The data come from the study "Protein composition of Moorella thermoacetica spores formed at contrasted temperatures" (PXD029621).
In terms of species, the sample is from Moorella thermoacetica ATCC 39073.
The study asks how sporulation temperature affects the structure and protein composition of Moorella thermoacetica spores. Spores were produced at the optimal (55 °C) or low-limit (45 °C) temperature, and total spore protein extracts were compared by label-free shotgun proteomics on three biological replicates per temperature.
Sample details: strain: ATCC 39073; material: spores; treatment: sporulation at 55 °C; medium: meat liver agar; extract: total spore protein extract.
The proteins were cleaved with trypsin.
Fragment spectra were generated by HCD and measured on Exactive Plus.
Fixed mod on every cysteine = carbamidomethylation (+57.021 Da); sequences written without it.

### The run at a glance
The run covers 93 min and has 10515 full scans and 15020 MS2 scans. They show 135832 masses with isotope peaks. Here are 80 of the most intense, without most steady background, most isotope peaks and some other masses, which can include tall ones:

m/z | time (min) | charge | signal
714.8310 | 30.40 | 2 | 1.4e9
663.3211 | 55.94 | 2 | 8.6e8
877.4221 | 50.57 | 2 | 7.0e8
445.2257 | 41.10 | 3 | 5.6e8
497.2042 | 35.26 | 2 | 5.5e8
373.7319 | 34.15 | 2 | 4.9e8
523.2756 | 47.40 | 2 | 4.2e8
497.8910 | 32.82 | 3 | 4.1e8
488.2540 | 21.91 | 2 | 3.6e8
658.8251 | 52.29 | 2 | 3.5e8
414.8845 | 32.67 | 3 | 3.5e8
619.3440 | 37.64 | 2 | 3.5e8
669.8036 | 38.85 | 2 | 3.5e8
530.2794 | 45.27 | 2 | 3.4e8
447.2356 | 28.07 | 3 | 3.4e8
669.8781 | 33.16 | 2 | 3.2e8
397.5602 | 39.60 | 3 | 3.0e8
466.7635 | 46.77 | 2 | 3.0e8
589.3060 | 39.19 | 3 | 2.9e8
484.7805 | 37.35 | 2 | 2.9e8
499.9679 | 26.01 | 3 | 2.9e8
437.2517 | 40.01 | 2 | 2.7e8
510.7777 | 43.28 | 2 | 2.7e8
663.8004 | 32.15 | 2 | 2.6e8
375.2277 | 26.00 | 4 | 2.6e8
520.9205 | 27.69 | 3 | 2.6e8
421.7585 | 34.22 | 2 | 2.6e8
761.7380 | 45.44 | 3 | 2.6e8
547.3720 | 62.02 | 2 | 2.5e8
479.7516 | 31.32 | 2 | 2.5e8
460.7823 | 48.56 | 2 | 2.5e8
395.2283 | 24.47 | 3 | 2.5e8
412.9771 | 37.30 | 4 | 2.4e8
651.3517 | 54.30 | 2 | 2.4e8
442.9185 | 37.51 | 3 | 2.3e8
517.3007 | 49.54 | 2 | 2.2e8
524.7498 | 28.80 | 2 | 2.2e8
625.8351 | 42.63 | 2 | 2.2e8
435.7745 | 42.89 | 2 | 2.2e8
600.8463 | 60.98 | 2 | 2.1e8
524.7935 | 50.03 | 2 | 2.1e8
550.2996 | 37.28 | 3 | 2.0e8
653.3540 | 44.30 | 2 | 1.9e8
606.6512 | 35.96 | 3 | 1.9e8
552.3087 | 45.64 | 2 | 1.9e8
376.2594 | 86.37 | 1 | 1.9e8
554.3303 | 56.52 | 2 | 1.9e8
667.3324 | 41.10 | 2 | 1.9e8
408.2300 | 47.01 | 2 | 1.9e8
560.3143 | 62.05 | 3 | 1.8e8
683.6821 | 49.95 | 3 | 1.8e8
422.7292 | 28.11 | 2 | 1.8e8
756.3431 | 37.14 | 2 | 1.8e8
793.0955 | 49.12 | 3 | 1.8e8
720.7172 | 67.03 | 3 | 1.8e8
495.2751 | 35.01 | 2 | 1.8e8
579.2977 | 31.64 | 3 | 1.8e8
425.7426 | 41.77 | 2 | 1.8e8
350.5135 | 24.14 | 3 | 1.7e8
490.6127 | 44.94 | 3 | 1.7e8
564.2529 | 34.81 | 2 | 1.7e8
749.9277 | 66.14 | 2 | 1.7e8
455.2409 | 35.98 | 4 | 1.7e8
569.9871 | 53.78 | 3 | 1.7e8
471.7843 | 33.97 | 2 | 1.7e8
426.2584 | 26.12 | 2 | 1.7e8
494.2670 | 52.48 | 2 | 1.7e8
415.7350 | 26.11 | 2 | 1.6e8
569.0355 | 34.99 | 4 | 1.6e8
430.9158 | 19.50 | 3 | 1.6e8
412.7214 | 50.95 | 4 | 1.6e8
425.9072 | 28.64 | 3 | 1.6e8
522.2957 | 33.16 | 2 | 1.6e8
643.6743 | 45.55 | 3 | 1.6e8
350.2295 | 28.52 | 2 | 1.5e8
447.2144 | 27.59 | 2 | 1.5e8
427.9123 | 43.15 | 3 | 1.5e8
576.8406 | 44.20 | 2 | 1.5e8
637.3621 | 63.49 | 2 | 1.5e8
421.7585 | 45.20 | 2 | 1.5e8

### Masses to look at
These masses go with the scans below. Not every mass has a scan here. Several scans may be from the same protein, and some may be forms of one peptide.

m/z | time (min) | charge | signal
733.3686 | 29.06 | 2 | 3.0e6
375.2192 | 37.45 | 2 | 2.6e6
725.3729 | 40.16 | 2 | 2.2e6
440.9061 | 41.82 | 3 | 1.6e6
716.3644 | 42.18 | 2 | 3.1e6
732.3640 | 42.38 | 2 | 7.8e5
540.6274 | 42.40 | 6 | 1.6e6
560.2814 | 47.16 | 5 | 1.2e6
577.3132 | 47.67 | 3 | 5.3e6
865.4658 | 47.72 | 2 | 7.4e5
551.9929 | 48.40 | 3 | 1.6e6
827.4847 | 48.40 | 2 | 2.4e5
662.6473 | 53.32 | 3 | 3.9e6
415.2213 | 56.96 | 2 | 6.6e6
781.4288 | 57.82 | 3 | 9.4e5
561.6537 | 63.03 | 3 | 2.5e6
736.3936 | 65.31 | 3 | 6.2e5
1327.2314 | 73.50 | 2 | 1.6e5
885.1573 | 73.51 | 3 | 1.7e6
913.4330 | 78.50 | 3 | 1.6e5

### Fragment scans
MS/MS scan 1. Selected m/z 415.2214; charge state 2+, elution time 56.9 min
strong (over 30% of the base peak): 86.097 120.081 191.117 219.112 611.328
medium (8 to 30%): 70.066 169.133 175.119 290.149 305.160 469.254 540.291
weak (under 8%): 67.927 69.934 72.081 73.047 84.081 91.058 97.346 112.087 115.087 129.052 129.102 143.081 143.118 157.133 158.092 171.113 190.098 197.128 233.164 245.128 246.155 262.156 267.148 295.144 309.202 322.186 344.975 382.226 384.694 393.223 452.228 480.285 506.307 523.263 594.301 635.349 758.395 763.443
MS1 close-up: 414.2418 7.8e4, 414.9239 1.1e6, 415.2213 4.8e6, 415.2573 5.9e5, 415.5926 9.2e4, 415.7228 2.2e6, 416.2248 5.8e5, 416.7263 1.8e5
Fragment matches: 112.087 Imm-R-NH3, 115.087 internal-AA-CO, 120.081 Imm-F, 143.081 internal-AA, 158.092 y1-NH3, 175.119 y1, 191.117 a2, 219.112 b2, 262.156 a3, 267.148 internal-FF-CO, 290.149 b3, 295.144 internal-FF, 305.160 y2-NH3, 322.186 y2, 452.228 y3-NH3, 469.254 y3, 523.263 y4-NH3, 540.291 y4, 594.301 y5-NH3, 611.328 y5, 758.395 y6
Proposed peptide: AFAAFFR
Reliability: high
Source protein: Glutamate-1-semialdehyde 2,1-aminomutase (hemL, Q2RJ31)
Likely interfering peptide: LGLPVKEIFAR/3 at m/z 414.92, with 171.113 b2, 246.155 y2, 393.223 y3, 506.307 y4, 635.349 y5, 763.443 y6

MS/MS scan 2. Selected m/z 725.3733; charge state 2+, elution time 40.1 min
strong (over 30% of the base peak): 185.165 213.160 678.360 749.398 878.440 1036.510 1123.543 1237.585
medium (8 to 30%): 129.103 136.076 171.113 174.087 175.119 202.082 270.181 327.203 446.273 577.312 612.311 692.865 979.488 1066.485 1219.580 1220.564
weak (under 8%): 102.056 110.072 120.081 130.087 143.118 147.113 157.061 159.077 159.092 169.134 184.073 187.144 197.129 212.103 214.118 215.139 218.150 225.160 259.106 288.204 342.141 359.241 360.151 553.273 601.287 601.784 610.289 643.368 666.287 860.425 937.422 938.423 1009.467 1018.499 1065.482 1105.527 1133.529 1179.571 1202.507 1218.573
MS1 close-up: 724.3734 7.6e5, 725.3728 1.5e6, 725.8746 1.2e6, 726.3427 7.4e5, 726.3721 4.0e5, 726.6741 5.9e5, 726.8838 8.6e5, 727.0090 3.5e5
Fragment matches: 102.056 Imm-E, 159.077 internal-GT, 174.087 internal-NS-CO, 175.119 y1, 184.073 internal-NS-H2O, 185.165 a2, 202.082 internal-NS, 213.160 b2, 214.118 internal-VN, 259.106 internal-NSG, 288.204 y2, 327.203 b3, 359.241 y3, 360.151 internal-NSGT, 446.273 y4, 553.273 y11-H2O 2+, 577.312 y5, 610.289 y12-H2O 2+, 678.360 y6, 749.398 y7, 860.425 y8-H2O, 878.440 y8, 979.488 y9, 1018.499 y10-H2O, 1036.510 y10, 1105.527 y11-H2O, 1123.543 y11, 1219.580 y12-H2O, 1220.564 y12-NH3, 1237.585 y12
Proposed peptide: LVNSGTEATMSALR
Reliability: high
Source protein: Glutamate-1-semialdehyde 2,1-aminomutase (hemL, Q2RJ31)

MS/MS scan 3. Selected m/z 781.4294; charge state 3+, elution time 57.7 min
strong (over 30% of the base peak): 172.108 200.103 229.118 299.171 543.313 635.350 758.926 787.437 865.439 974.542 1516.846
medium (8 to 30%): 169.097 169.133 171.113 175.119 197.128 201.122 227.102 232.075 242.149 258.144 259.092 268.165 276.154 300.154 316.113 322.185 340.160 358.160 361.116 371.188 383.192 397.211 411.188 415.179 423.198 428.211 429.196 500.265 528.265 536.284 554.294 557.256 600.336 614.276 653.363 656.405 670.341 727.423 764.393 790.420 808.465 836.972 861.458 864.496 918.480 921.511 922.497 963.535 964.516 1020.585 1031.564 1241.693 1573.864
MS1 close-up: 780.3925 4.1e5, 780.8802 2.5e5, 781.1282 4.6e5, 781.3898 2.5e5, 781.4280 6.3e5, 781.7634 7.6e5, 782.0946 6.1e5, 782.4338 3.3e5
Fragment matches: none made
Proposed peptide: unassigned

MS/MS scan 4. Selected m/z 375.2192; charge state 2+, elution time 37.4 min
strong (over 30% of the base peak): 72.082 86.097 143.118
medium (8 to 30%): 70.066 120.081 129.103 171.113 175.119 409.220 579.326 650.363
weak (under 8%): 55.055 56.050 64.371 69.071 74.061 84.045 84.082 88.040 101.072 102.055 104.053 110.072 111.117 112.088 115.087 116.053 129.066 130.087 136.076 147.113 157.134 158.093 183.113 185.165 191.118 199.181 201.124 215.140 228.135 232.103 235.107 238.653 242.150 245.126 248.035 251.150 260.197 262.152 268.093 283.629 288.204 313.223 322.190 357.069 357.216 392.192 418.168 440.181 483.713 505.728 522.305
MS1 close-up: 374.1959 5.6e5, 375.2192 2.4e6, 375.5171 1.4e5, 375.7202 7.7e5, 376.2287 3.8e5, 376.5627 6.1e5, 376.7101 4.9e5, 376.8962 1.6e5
Fragment matches: 72.082 Imm-V, 86.097 Imm-L/I, 101.072 internal-AG-CO, 112.088 Imm-R-NH3, 120.081 Imm-F, 129.066 internal-AG, 143.118 a2, 158.093 y1-NH3, 171.113 b2, 175.119 y1, 228.135 b3, 235.107 internal-FS, 242.150 internal-AGL, 245.126 y2-NH3, 262.152 y2, 392.192 y3-NH3, 409.220 y3, 522.305 y4, 579.326 y5, 650.363 y6
Proposed peptide: VAGLFSR
Reliability: high
Source protein: Acetolactate synthase small subunit (Moth_2257, Q2RG95)

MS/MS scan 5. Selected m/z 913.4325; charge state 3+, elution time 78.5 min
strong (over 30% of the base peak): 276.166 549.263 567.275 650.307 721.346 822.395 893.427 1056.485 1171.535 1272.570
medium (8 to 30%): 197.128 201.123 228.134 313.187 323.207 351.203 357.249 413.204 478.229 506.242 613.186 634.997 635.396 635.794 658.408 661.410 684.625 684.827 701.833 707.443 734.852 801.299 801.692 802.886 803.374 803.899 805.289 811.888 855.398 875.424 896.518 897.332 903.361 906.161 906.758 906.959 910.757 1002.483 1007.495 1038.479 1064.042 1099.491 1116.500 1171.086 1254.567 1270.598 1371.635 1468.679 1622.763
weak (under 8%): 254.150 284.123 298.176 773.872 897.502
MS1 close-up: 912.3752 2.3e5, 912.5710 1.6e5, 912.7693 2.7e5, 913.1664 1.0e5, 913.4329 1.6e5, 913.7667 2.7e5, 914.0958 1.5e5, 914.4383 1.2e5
Fragment matches: 197.128 internal-PV, 201.123 internal-VT, 228.134 b3, 254.150 internal-GPV, 276.166 y2, 298.176 internal-PVT, 351.203 internal-PGPV, 413.204 internal-PVTD, 478.229 y4, 506.242 b5, 549.263 y5, 567.275 internal-PGPVTD, 650.307 y6, 721.346 y7, 734.852 y14 2+, 802.886 y16-H2O 2+, 803.374 y16-NH3 2+, 811.888 y16 2+, 822.395 y8, 855.398 b8, 875.424 y9-H2O, 893.427 y9, 1002.483 b9, 1038.479 y10-H2O, 1056.485 y10, 1099.491 b10-NH3, 1116.500 b10, 1171.535 y11, 1254.567 y12-H2O, 1270.598 b12, 1272.570 y12, 1371.635 y13, 1468.679 y14, 1622.763 y16
Proposed peptide: VGAMFTTFFNPGPVTDYATATASDTR
Reliability: high
Source protein: Glutamate-1-semialdehyde 2,1-aminomutase (hemL, Q2RJ31)

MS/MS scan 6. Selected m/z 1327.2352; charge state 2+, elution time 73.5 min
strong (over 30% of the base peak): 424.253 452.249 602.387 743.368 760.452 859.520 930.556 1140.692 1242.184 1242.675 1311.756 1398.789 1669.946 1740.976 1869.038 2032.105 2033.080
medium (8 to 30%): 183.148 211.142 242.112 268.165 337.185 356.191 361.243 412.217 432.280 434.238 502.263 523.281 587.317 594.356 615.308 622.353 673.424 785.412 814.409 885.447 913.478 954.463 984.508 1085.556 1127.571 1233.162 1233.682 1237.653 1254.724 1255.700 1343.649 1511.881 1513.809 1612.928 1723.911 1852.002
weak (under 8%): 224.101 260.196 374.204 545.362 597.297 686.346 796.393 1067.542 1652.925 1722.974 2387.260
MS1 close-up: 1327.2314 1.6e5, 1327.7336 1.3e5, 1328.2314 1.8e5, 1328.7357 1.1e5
Fragment matches: 183.148 internal-PI-CO, 211.142 internal-PI, 224.101 internal-PSG-H2O, 242.112 internal-PSG, 260.196 y2, 268.165 b3, 337.185 b4-H2O, 361.243 y3, 374.204 internal-PIY, 412.217 b5, 432.280 y4, 452.249 internal-PSGPI, 502.263 internal-PIYQ, 545.362 y5, 594.356 a7, 602.387 y6, 615.308 internal-PSGPIY, 622.353 b7, 673.424 y7, 760.452 y8, 785.412 b8, 859.520 y9, 913.478 b9, 930.556 y10, 984.508 b10, 1140.692 y12, 1233.162 y26-H2O 2+, 1237.653 b13-H2O, 1242.184 y26 2+, 1254.724 y13, 1311.756 y14, 1398.789 y15, 1511.881 y16, 1612.928 y17, 1652.925 y18-NH3, 1669.946 y18, 1722.974 y19-H2O, 1723.911 b18, 1740.976 y19, 1852.002 y20-NH3, 1869.038 y20, 2032.105 y21
Proposed peptide: VAPSGPIYQAGTLSGNPLAVSAGLATLK
Reliability: high
Source protein: Glutamate-1-semialdehyde 2,1-aminomutase (hemL, Q2RJ31)

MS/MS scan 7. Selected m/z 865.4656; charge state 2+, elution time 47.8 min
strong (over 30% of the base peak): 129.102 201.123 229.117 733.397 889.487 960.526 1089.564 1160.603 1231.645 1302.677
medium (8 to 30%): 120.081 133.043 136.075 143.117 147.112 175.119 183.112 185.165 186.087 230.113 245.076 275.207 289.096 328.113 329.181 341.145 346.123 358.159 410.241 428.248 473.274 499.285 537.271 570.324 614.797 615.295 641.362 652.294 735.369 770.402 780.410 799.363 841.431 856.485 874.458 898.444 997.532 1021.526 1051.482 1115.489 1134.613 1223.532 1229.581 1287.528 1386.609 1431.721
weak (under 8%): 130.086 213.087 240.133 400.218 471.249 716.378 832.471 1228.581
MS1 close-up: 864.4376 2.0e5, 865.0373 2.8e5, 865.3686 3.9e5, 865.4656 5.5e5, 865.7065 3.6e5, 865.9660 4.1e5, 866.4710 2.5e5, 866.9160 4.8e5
Fragment matches: 120.081 Imm-F, 143.117 a2, 175.119 y1, 183.112 internal-VT-H2O, 201.123 internal-VT, 329.181 internal-KEA, 400.218 internal-KEAA, 410.241 b4-H2O, 428.248 b4, 499.285 b5, 537.271 y4, 570.324 b6, 641.362 b7, 733.397 y6, 770.402 b8, 780.410 y15 2+, 832.471 y7, 841.431 b9, 889.487 y8, 960.526 y9, 997.532 b11, 1089.564 y10, 1160.603 y11, 1231.645 y12, 1302.677 y13, 1431.721 y14
Proposed peptide: GLKEAAAEAGVPVTFNR
Reliability: high
Source protein: Glutamate-1-semialdehyde 2,1-aminomutase (hemL, Q2RJ31)

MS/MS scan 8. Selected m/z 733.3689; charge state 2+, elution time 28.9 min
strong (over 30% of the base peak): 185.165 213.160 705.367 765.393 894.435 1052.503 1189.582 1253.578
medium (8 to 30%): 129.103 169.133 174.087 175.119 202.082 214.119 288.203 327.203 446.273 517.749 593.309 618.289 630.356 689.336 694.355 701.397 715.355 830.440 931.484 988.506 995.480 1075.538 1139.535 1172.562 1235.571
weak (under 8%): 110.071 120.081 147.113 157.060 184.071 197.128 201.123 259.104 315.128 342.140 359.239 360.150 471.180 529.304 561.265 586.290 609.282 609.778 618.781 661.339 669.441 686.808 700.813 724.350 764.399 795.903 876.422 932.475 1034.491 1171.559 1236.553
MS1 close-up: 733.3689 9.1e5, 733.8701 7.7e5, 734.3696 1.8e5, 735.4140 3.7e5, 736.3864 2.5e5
Relative to scan 2, the neutral mass is about 15.99 Da heavier. The peaks in common include that scan's b2, b3, y1, y2, y3 and y4. Moved by the same mass: that scan's y5 to 593.309, y6 to 694.355, y7 to 765.393, y8 to 894.435, y9 to 995.480.
Fragment matches: 174.087 internal-NS-CO, 175.119 y1, 184.071 internal-NS-H2O, 185.165 a2, 202.082 internal-NS, 213.160 b2, 214.119 internal-VN, 259.104 internal-NSG, 288.203 y2, 327.203 b3, 359.239 y3, 360.150 internal-NSGT, 446.273 y4, 517.749 y10-H2O 2+, 561.265 y11-H2O 2+, 593.309 y5, 618.289 y12-H2O 2+, 618.781 y12-NH3 2+, 630.356 y6-CH4SO, 694.355 y6, 701.397 y7-CH4SO, 765.393 y7, 830.440 y8-CH4SO, 876.422 y8-H2O, 894.435 y8, 931.484 y9-CH4SO, 988.506 y10-CH4SO, 995.480 y9, 1034.491 y10-H2O, 1052.503 y10, 1075.538 y11-CH4SO, 1139.535 y11, 1189.582 y12-CH4SO, 1235.571 y12-H2O, 1236.553 y12-NH3, 1253.578 y12
Proposed peptide: LVNSGTEATM[Oxidation]SALR
Reliability: high
Source protein: Glutamate-1-semialdehyde 2,1-aminomutase (hemL, Q2RJ31)

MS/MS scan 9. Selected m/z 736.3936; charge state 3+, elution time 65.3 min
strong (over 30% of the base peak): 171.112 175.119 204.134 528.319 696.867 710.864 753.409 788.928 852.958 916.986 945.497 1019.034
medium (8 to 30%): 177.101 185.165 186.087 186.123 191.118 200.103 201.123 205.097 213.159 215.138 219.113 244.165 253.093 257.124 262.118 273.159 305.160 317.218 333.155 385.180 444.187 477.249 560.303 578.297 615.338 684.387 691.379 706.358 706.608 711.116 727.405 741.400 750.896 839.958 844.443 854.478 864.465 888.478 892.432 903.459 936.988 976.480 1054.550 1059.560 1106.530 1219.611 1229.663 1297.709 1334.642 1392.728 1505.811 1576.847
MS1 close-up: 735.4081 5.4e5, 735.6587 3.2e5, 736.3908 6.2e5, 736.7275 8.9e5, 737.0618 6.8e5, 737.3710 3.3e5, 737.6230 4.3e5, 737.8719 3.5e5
Fragment matches: 171.112 b2, 177.101 internal-FG-CO, 186.087 internal-GGA, 186.123 y2-H2O, 191.118 internal-AF-CO, 200.103 internal-AQ, 204.134 y2, 205.097 internal-FG, 215.138 internal-LT, 219.113 internal-AF, 257.124 internal-GAQ, 262.118 internal-FGG, 317.218 y3, 333.155 internal-AFGG, 477.249 y4, 578.297 y5, 615.338 y11 2+, 691.379 y6, 696.867 y12 2+, 753.409 y13 2+, 788.928 y14 2+, 844.443 y15-NH3 2+, 852.958 y15 2+, 888.478 y16 2+, 903.459 y8, 916.986 y17 2+, 945.497 y18 2+, 1019.034 y19 2+, 1054.550 y20 2+, 1059.560 y9, 1229.663 y11, 1392.728 y12, 1505.811 y13, 1576.847 y14
Proposed peptide: VAFGGAQALYGIRPDLTCLGK
Reliability: high
Source protein: Glutamate-1-semialdehyde 2,1-aminomutase (hemL, Q2RJ31)

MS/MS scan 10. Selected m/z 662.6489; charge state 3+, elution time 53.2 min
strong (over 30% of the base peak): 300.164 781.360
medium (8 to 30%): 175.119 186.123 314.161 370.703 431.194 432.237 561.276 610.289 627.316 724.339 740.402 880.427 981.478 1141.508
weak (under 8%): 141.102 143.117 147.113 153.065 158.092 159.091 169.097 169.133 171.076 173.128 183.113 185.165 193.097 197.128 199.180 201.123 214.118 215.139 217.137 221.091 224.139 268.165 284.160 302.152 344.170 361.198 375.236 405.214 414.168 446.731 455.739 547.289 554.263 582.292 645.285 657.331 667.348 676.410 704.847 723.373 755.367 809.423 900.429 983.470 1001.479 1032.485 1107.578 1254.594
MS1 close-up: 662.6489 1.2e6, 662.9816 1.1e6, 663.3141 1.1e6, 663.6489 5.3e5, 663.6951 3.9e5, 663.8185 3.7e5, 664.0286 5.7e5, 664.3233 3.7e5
Fragment matches: none made
Proposed peptide: no reliable match

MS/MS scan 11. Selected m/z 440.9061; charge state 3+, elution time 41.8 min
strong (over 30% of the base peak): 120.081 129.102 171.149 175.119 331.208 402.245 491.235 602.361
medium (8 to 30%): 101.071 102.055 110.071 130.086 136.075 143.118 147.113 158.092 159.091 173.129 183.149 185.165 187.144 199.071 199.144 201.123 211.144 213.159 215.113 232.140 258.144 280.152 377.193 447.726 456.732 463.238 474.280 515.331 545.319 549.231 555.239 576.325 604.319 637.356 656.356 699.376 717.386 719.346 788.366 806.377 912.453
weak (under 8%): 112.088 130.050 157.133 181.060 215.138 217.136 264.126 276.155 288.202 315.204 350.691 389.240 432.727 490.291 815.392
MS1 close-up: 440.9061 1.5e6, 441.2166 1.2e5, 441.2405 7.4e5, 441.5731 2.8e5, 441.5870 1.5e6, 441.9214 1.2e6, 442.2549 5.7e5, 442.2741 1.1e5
Fragment matches: 112.088 Imm-R-NH3, 136.075 Imm-Y, 158.092 y1-NH3, 173.129 internal-SL-CO, 175.119 y1, 201.123 internal-SL, 215.113 y2-NH3, 232.140 y2, 331.208 y3, 377.193 b3, 402.245 y4, 463.238 a4, 491.235 b4, 515.331 y5, 576.325 a5, 602.361 y6, 604.319 b5, 699.376 y7-H2O, 717.386 y7, 719.346 b6, 788.366 b7-H2O, 806.377 b7
Proposed peptide: RGYNIDSLAVGR
Reliability: high
Source protein: Acetolactate synthase small subunit (Moth_2257, Q2RG95)

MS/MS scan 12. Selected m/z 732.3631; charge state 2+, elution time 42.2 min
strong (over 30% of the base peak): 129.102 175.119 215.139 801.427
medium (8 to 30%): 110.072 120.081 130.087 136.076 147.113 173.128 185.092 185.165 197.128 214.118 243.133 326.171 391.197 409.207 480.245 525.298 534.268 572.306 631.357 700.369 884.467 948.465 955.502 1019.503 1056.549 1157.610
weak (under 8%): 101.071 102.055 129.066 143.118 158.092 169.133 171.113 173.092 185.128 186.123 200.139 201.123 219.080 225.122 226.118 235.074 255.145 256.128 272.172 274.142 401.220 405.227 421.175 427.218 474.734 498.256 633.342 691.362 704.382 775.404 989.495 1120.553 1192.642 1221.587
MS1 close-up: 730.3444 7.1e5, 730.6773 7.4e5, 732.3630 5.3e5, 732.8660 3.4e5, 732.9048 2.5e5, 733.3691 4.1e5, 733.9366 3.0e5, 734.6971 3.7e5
Fragment matches: 102.055 a1, 143.118 internal-AV-CO, 158.092 y1-NH3, 171.113 internal-AV, 173.092 internal-TA, 175.119 y1, 215.139 a2, 219.080 internal-AM[Oxidation], 225.122 b2-H2O, 243.133 b2, 256.128 internal-TTA-H2O, 274.142 internal-TTA, 326.171 b3-H2O, 401.220 y7 2+, 405.227 y3, 421.175 internal-TTAM[Oxidation], 427.218 b4-H2O, 474.734 y8 2+, 498.256 b5-H2O, 534.268 y4, 633.342 y5, 700.369 precursor-CH4SO 2+, 704.382 y6, 801.427 y7, 884.467 y8-CH4SO, 948.465 y8, 955.502 y9-CH4SO, 1019.503 y9, 1056.549 y10-CH4SO, 1120.553 y10, 1221.587 y11
Proposed peptide: EITTAM[Oxidation]PAVEMVR
Reliability: high
Source protein: Glutamate-1-semialdehyde 2,1-aminomutase (hemL, Q2RJ31)

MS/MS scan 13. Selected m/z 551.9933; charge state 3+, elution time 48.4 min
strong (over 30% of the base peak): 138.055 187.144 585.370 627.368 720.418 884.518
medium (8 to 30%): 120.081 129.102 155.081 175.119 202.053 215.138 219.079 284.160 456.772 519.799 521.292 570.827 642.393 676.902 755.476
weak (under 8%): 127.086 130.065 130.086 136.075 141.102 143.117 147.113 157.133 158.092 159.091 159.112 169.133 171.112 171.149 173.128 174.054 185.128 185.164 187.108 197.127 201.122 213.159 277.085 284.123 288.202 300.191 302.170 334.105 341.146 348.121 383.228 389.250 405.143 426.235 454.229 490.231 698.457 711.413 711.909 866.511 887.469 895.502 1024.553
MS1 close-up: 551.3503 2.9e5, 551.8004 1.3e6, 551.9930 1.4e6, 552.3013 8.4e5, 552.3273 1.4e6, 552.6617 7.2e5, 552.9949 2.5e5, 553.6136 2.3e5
Fragment matches: 127.086 internal-PG-CO, 155.081 internal-PG, 158.092 y1-NH3, 159.112 internal-SV-CO, 173.128 internal-LS-CO, 175.119 y1, 185.164 internal-VL-CO, 187.108 internal-SV, 187.144 a2, 197.127 b2-H2O, 201.122 internal-LS, 213.159 internal-VL, 215.138 b2, 284.160 b3-H2O, 300.191 internal-LSV, 302.170 b3, 383.228 b4-H2O, 389.250 y3, 456.772 y8 2+, 521.292 y9 2+, 570.827 y10 2+, 627.368 y11 2+, 642.393 y6, 676.902 y12 2+, 711.413 y13-H2O 2+, 711.909 y13-NH3 2+, 720.418 y13 2+, 895.502 y8-NH3, 1024.553 y9-NH3
Proposed peptide: TLSVLVENRPGVLTR
Reliability: high
Source protein: Acetolactate synthase small subunit (Moth_2257, Q2RG95)
Likely interfering peptide: AM[Oxidation]EGLPVTIR/2 at m/z 551.80, with 219.079 b2, 288.202 y2, 348.121 b3, 405.143 b4, 585.370 y5, 698.457 y6, 755.476 y7, 884.518 y8

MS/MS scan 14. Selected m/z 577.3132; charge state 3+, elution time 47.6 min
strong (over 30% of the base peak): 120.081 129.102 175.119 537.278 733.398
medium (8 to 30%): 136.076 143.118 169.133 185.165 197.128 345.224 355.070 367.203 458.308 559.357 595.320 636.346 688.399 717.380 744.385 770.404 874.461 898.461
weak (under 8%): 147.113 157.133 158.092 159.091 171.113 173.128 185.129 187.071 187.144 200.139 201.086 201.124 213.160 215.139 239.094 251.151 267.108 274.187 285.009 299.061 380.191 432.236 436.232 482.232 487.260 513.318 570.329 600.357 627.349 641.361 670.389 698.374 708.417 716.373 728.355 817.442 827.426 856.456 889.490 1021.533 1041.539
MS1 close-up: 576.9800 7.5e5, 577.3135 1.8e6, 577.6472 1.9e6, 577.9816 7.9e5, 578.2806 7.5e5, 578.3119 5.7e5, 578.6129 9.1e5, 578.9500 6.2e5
Same neutral mass as scan 7, in a different charge state and at about the same time. Recurring here: that scan's b6, b7, b8, y1, y4, y6 and y8.
Fragment matches: 120.081 Imm-F, 143.118 a2, 158.092 y1-NH3, 169.133 internal-VP-CO, 171.113 b2, 173.128 internal-VT-CO, 175.119 y1, 197.128 internal-VP, 201.086 internal-EA, 201.124 internal-VT, 367.203 y6 2+, 436.232 y3, 537.278 y4, 570.329 b6, 636.346 y5, 641.361 b7, 733.398 y6, 770.404 b8, 889.490 y8, 898.461 b10
Proposed peptide: GLKEAAAEAGVPVTFNR
Reliability: high
Source protein: Glutamate-1-semialdehyde 2,1-aminomutase (hemL, Q2RJ31)

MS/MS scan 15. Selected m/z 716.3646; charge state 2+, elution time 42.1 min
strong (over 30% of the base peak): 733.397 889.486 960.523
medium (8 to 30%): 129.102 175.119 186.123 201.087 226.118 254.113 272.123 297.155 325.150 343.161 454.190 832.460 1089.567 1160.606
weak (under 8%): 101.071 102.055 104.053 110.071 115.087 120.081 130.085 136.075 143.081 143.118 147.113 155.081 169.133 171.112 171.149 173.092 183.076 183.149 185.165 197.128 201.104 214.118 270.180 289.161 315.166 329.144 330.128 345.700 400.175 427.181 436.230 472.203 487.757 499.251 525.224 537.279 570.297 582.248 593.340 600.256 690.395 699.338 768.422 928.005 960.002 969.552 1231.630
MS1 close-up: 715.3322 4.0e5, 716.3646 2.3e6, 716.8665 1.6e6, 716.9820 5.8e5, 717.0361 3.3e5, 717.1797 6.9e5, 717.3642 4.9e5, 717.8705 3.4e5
Against scan 7, this peptide measures about 298.20 Da lighter. Recurring here: scan 7's y4, y6, y7, y8, y9, y10, y11 and y12. Shifted by that mass: that scan's b5 to 201.087 (b2 here), b6 to 272.123 (b3 here), b7 to 343.161 (b4 here), b8 to 472.203 (b5 here).
Fragment matches: 102.055 a1, 115.087 internal-AA-CO, 120.081 Imm-F, 143.081 internal-AA, 169.133 internal-VP-CO, 173.092 a2, 175.119 y1, 183.076 b2-H2O, 197.128 internal-VP, 201.087 b2, 214.118 internal-AAA, 254.113 b3-H2O, 272.123 b3, 289.161 y2, 315.166 a4, 325.150 b4-H2O, 329.144 internal-AEAG, 343.161 b4, 436.230 y3, 454.190 b5-H2O, 472.203 b5, 525.224 b6-H2O, 537.279 y4, 582.248 b7-H2O, 600.256 b7, 733.397 y6, 832.460 y7, 889.486 y8, 960.523 y9, 1089.567 y10, 1160.606 y11, 1231.630 y12
Proposed peptide: EAAAEAGVPVTFNR
Reliability: high
Source protein: Glutamate-1-semialdehyde 2,1-aminomutase (hemL, Q2RJ31)

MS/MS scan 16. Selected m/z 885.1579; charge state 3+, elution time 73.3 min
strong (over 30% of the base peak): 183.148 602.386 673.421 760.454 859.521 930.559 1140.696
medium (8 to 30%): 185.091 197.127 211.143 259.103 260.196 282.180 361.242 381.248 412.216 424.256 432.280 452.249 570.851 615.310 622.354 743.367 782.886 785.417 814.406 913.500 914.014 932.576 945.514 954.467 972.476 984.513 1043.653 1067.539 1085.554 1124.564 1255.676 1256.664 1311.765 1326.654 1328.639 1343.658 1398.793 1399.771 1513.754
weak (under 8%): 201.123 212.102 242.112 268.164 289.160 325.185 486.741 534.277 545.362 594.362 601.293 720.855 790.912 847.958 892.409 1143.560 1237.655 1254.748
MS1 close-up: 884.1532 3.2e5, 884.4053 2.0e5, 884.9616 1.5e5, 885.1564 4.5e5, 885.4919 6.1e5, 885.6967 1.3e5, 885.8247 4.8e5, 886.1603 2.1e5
The same neutral mass as scan 6, at another charge and at about the same time. The peaks in common include that scan's y7, y8, y9, y10, y12, y13, y14 and y15.
Fragment matches: 183.148 internal-PI-CO, 185.091 internal-PS, 201.123 internal-LS, 211.143 internal-PI, 212.102 internal-NP, 242.112 internal-PSG, 259.103 internal-SGN, 260.196 y2, 268.164 b3, 282.180 internal-PLA, 325.185 internal-NPL, 361.242 y3, 381.248 internal-PLAV, 412.216 b5, 432.280 y4, 452.249 internal-PSGPI, 545.362 y5, 570.851 y12 2+, 594.362 a7, 602.386 y6, 615.310 internal-PSGPIY, 622.354 b7, 673.421 y7, 760.454 y8, 785.417 b8, 859.521 y9, 930.559 y10, 984.513 b10, 1043.653 y11, 1124.564 b12-H2O, 1140.696 y12, 1237.655 b13-H2O, 1254.748 y13, 1255.676 b13, 1311.765 y14, 1398.793 y15, 1513.754 b16
Proposed peptide: VAPSGPIYQAGTLSGNPLAVSAGLATLK
Reliability: high
Source protein: Glutamate-1-semialdehyde 2,1-aminomutase (hemL, Q2RJ31)

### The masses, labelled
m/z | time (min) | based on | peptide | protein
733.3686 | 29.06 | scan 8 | LVNSGTEATM[Oxidation]SALR | hemL
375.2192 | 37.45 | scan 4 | VAGLFSR | Acetolactate synthase small subunit (Q2RG95)
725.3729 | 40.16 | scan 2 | LVNSGTEATMSALR | hemL
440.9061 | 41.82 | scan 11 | RGYNIDSLAVGR | Acetolactate synthase small subunit (Q2RG95)
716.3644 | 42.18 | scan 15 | EAAAEAGVPVTFNR | hemL
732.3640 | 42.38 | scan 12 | EITTAM[Oxidation]PAVEMVR | hemL
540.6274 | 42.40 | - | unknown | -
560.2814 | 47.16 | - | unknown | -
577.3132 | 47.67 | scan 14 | GLKEAAAEAGVPVTFNR | hemL
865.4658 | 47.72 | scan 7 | GLKEAAAEAGVPVTFNR | hemL
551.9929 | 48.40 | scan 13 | TLSVLVENRPGVLTR | Acetolactate synthase small subunit (Q2RG95)
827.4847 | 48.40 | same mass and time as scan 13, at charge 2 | TLSVLVENRPGVLTR | Acetolactate synthase small subunit (Q2RG95)
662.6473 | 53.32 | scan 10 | unknown | -
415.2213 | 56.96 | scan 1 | AFAAFFR | hemL
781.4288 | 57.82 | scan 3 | unknown | -
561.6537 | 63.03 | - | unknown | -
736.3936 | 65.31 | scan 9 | VAFGGAQALYGIRPDLTCLGK | hemL
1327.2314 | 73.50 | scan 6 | VAPSGPIYQAGTLSGNPLAVSAGLATLK | hemL
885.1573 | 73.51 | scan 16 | VAPSGPIYQAGTLSGNPLAVSAGLATLK | hemL
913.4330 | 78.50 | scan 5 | VGAMFTTFFNPGPVTDYATATASDTR | hemL

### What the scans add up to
- Scans 1, 2, 5, 6, 7, 8, 9, 12, 14, 15 and 16: 8 peptides of Glutamate-1-semialdehyde 2,1-aminomutase (hemL, Q2RJ31). These scans cover residues 105-131, 252-272, 293-320 and 341-390 of its 437 residues.
- Scans 4, 11 and 13: 3 peptides of Acetolactate synthase small subunit (Moth_2257, Q2RG95). These scans cover residues 4-37 of its 172 residues.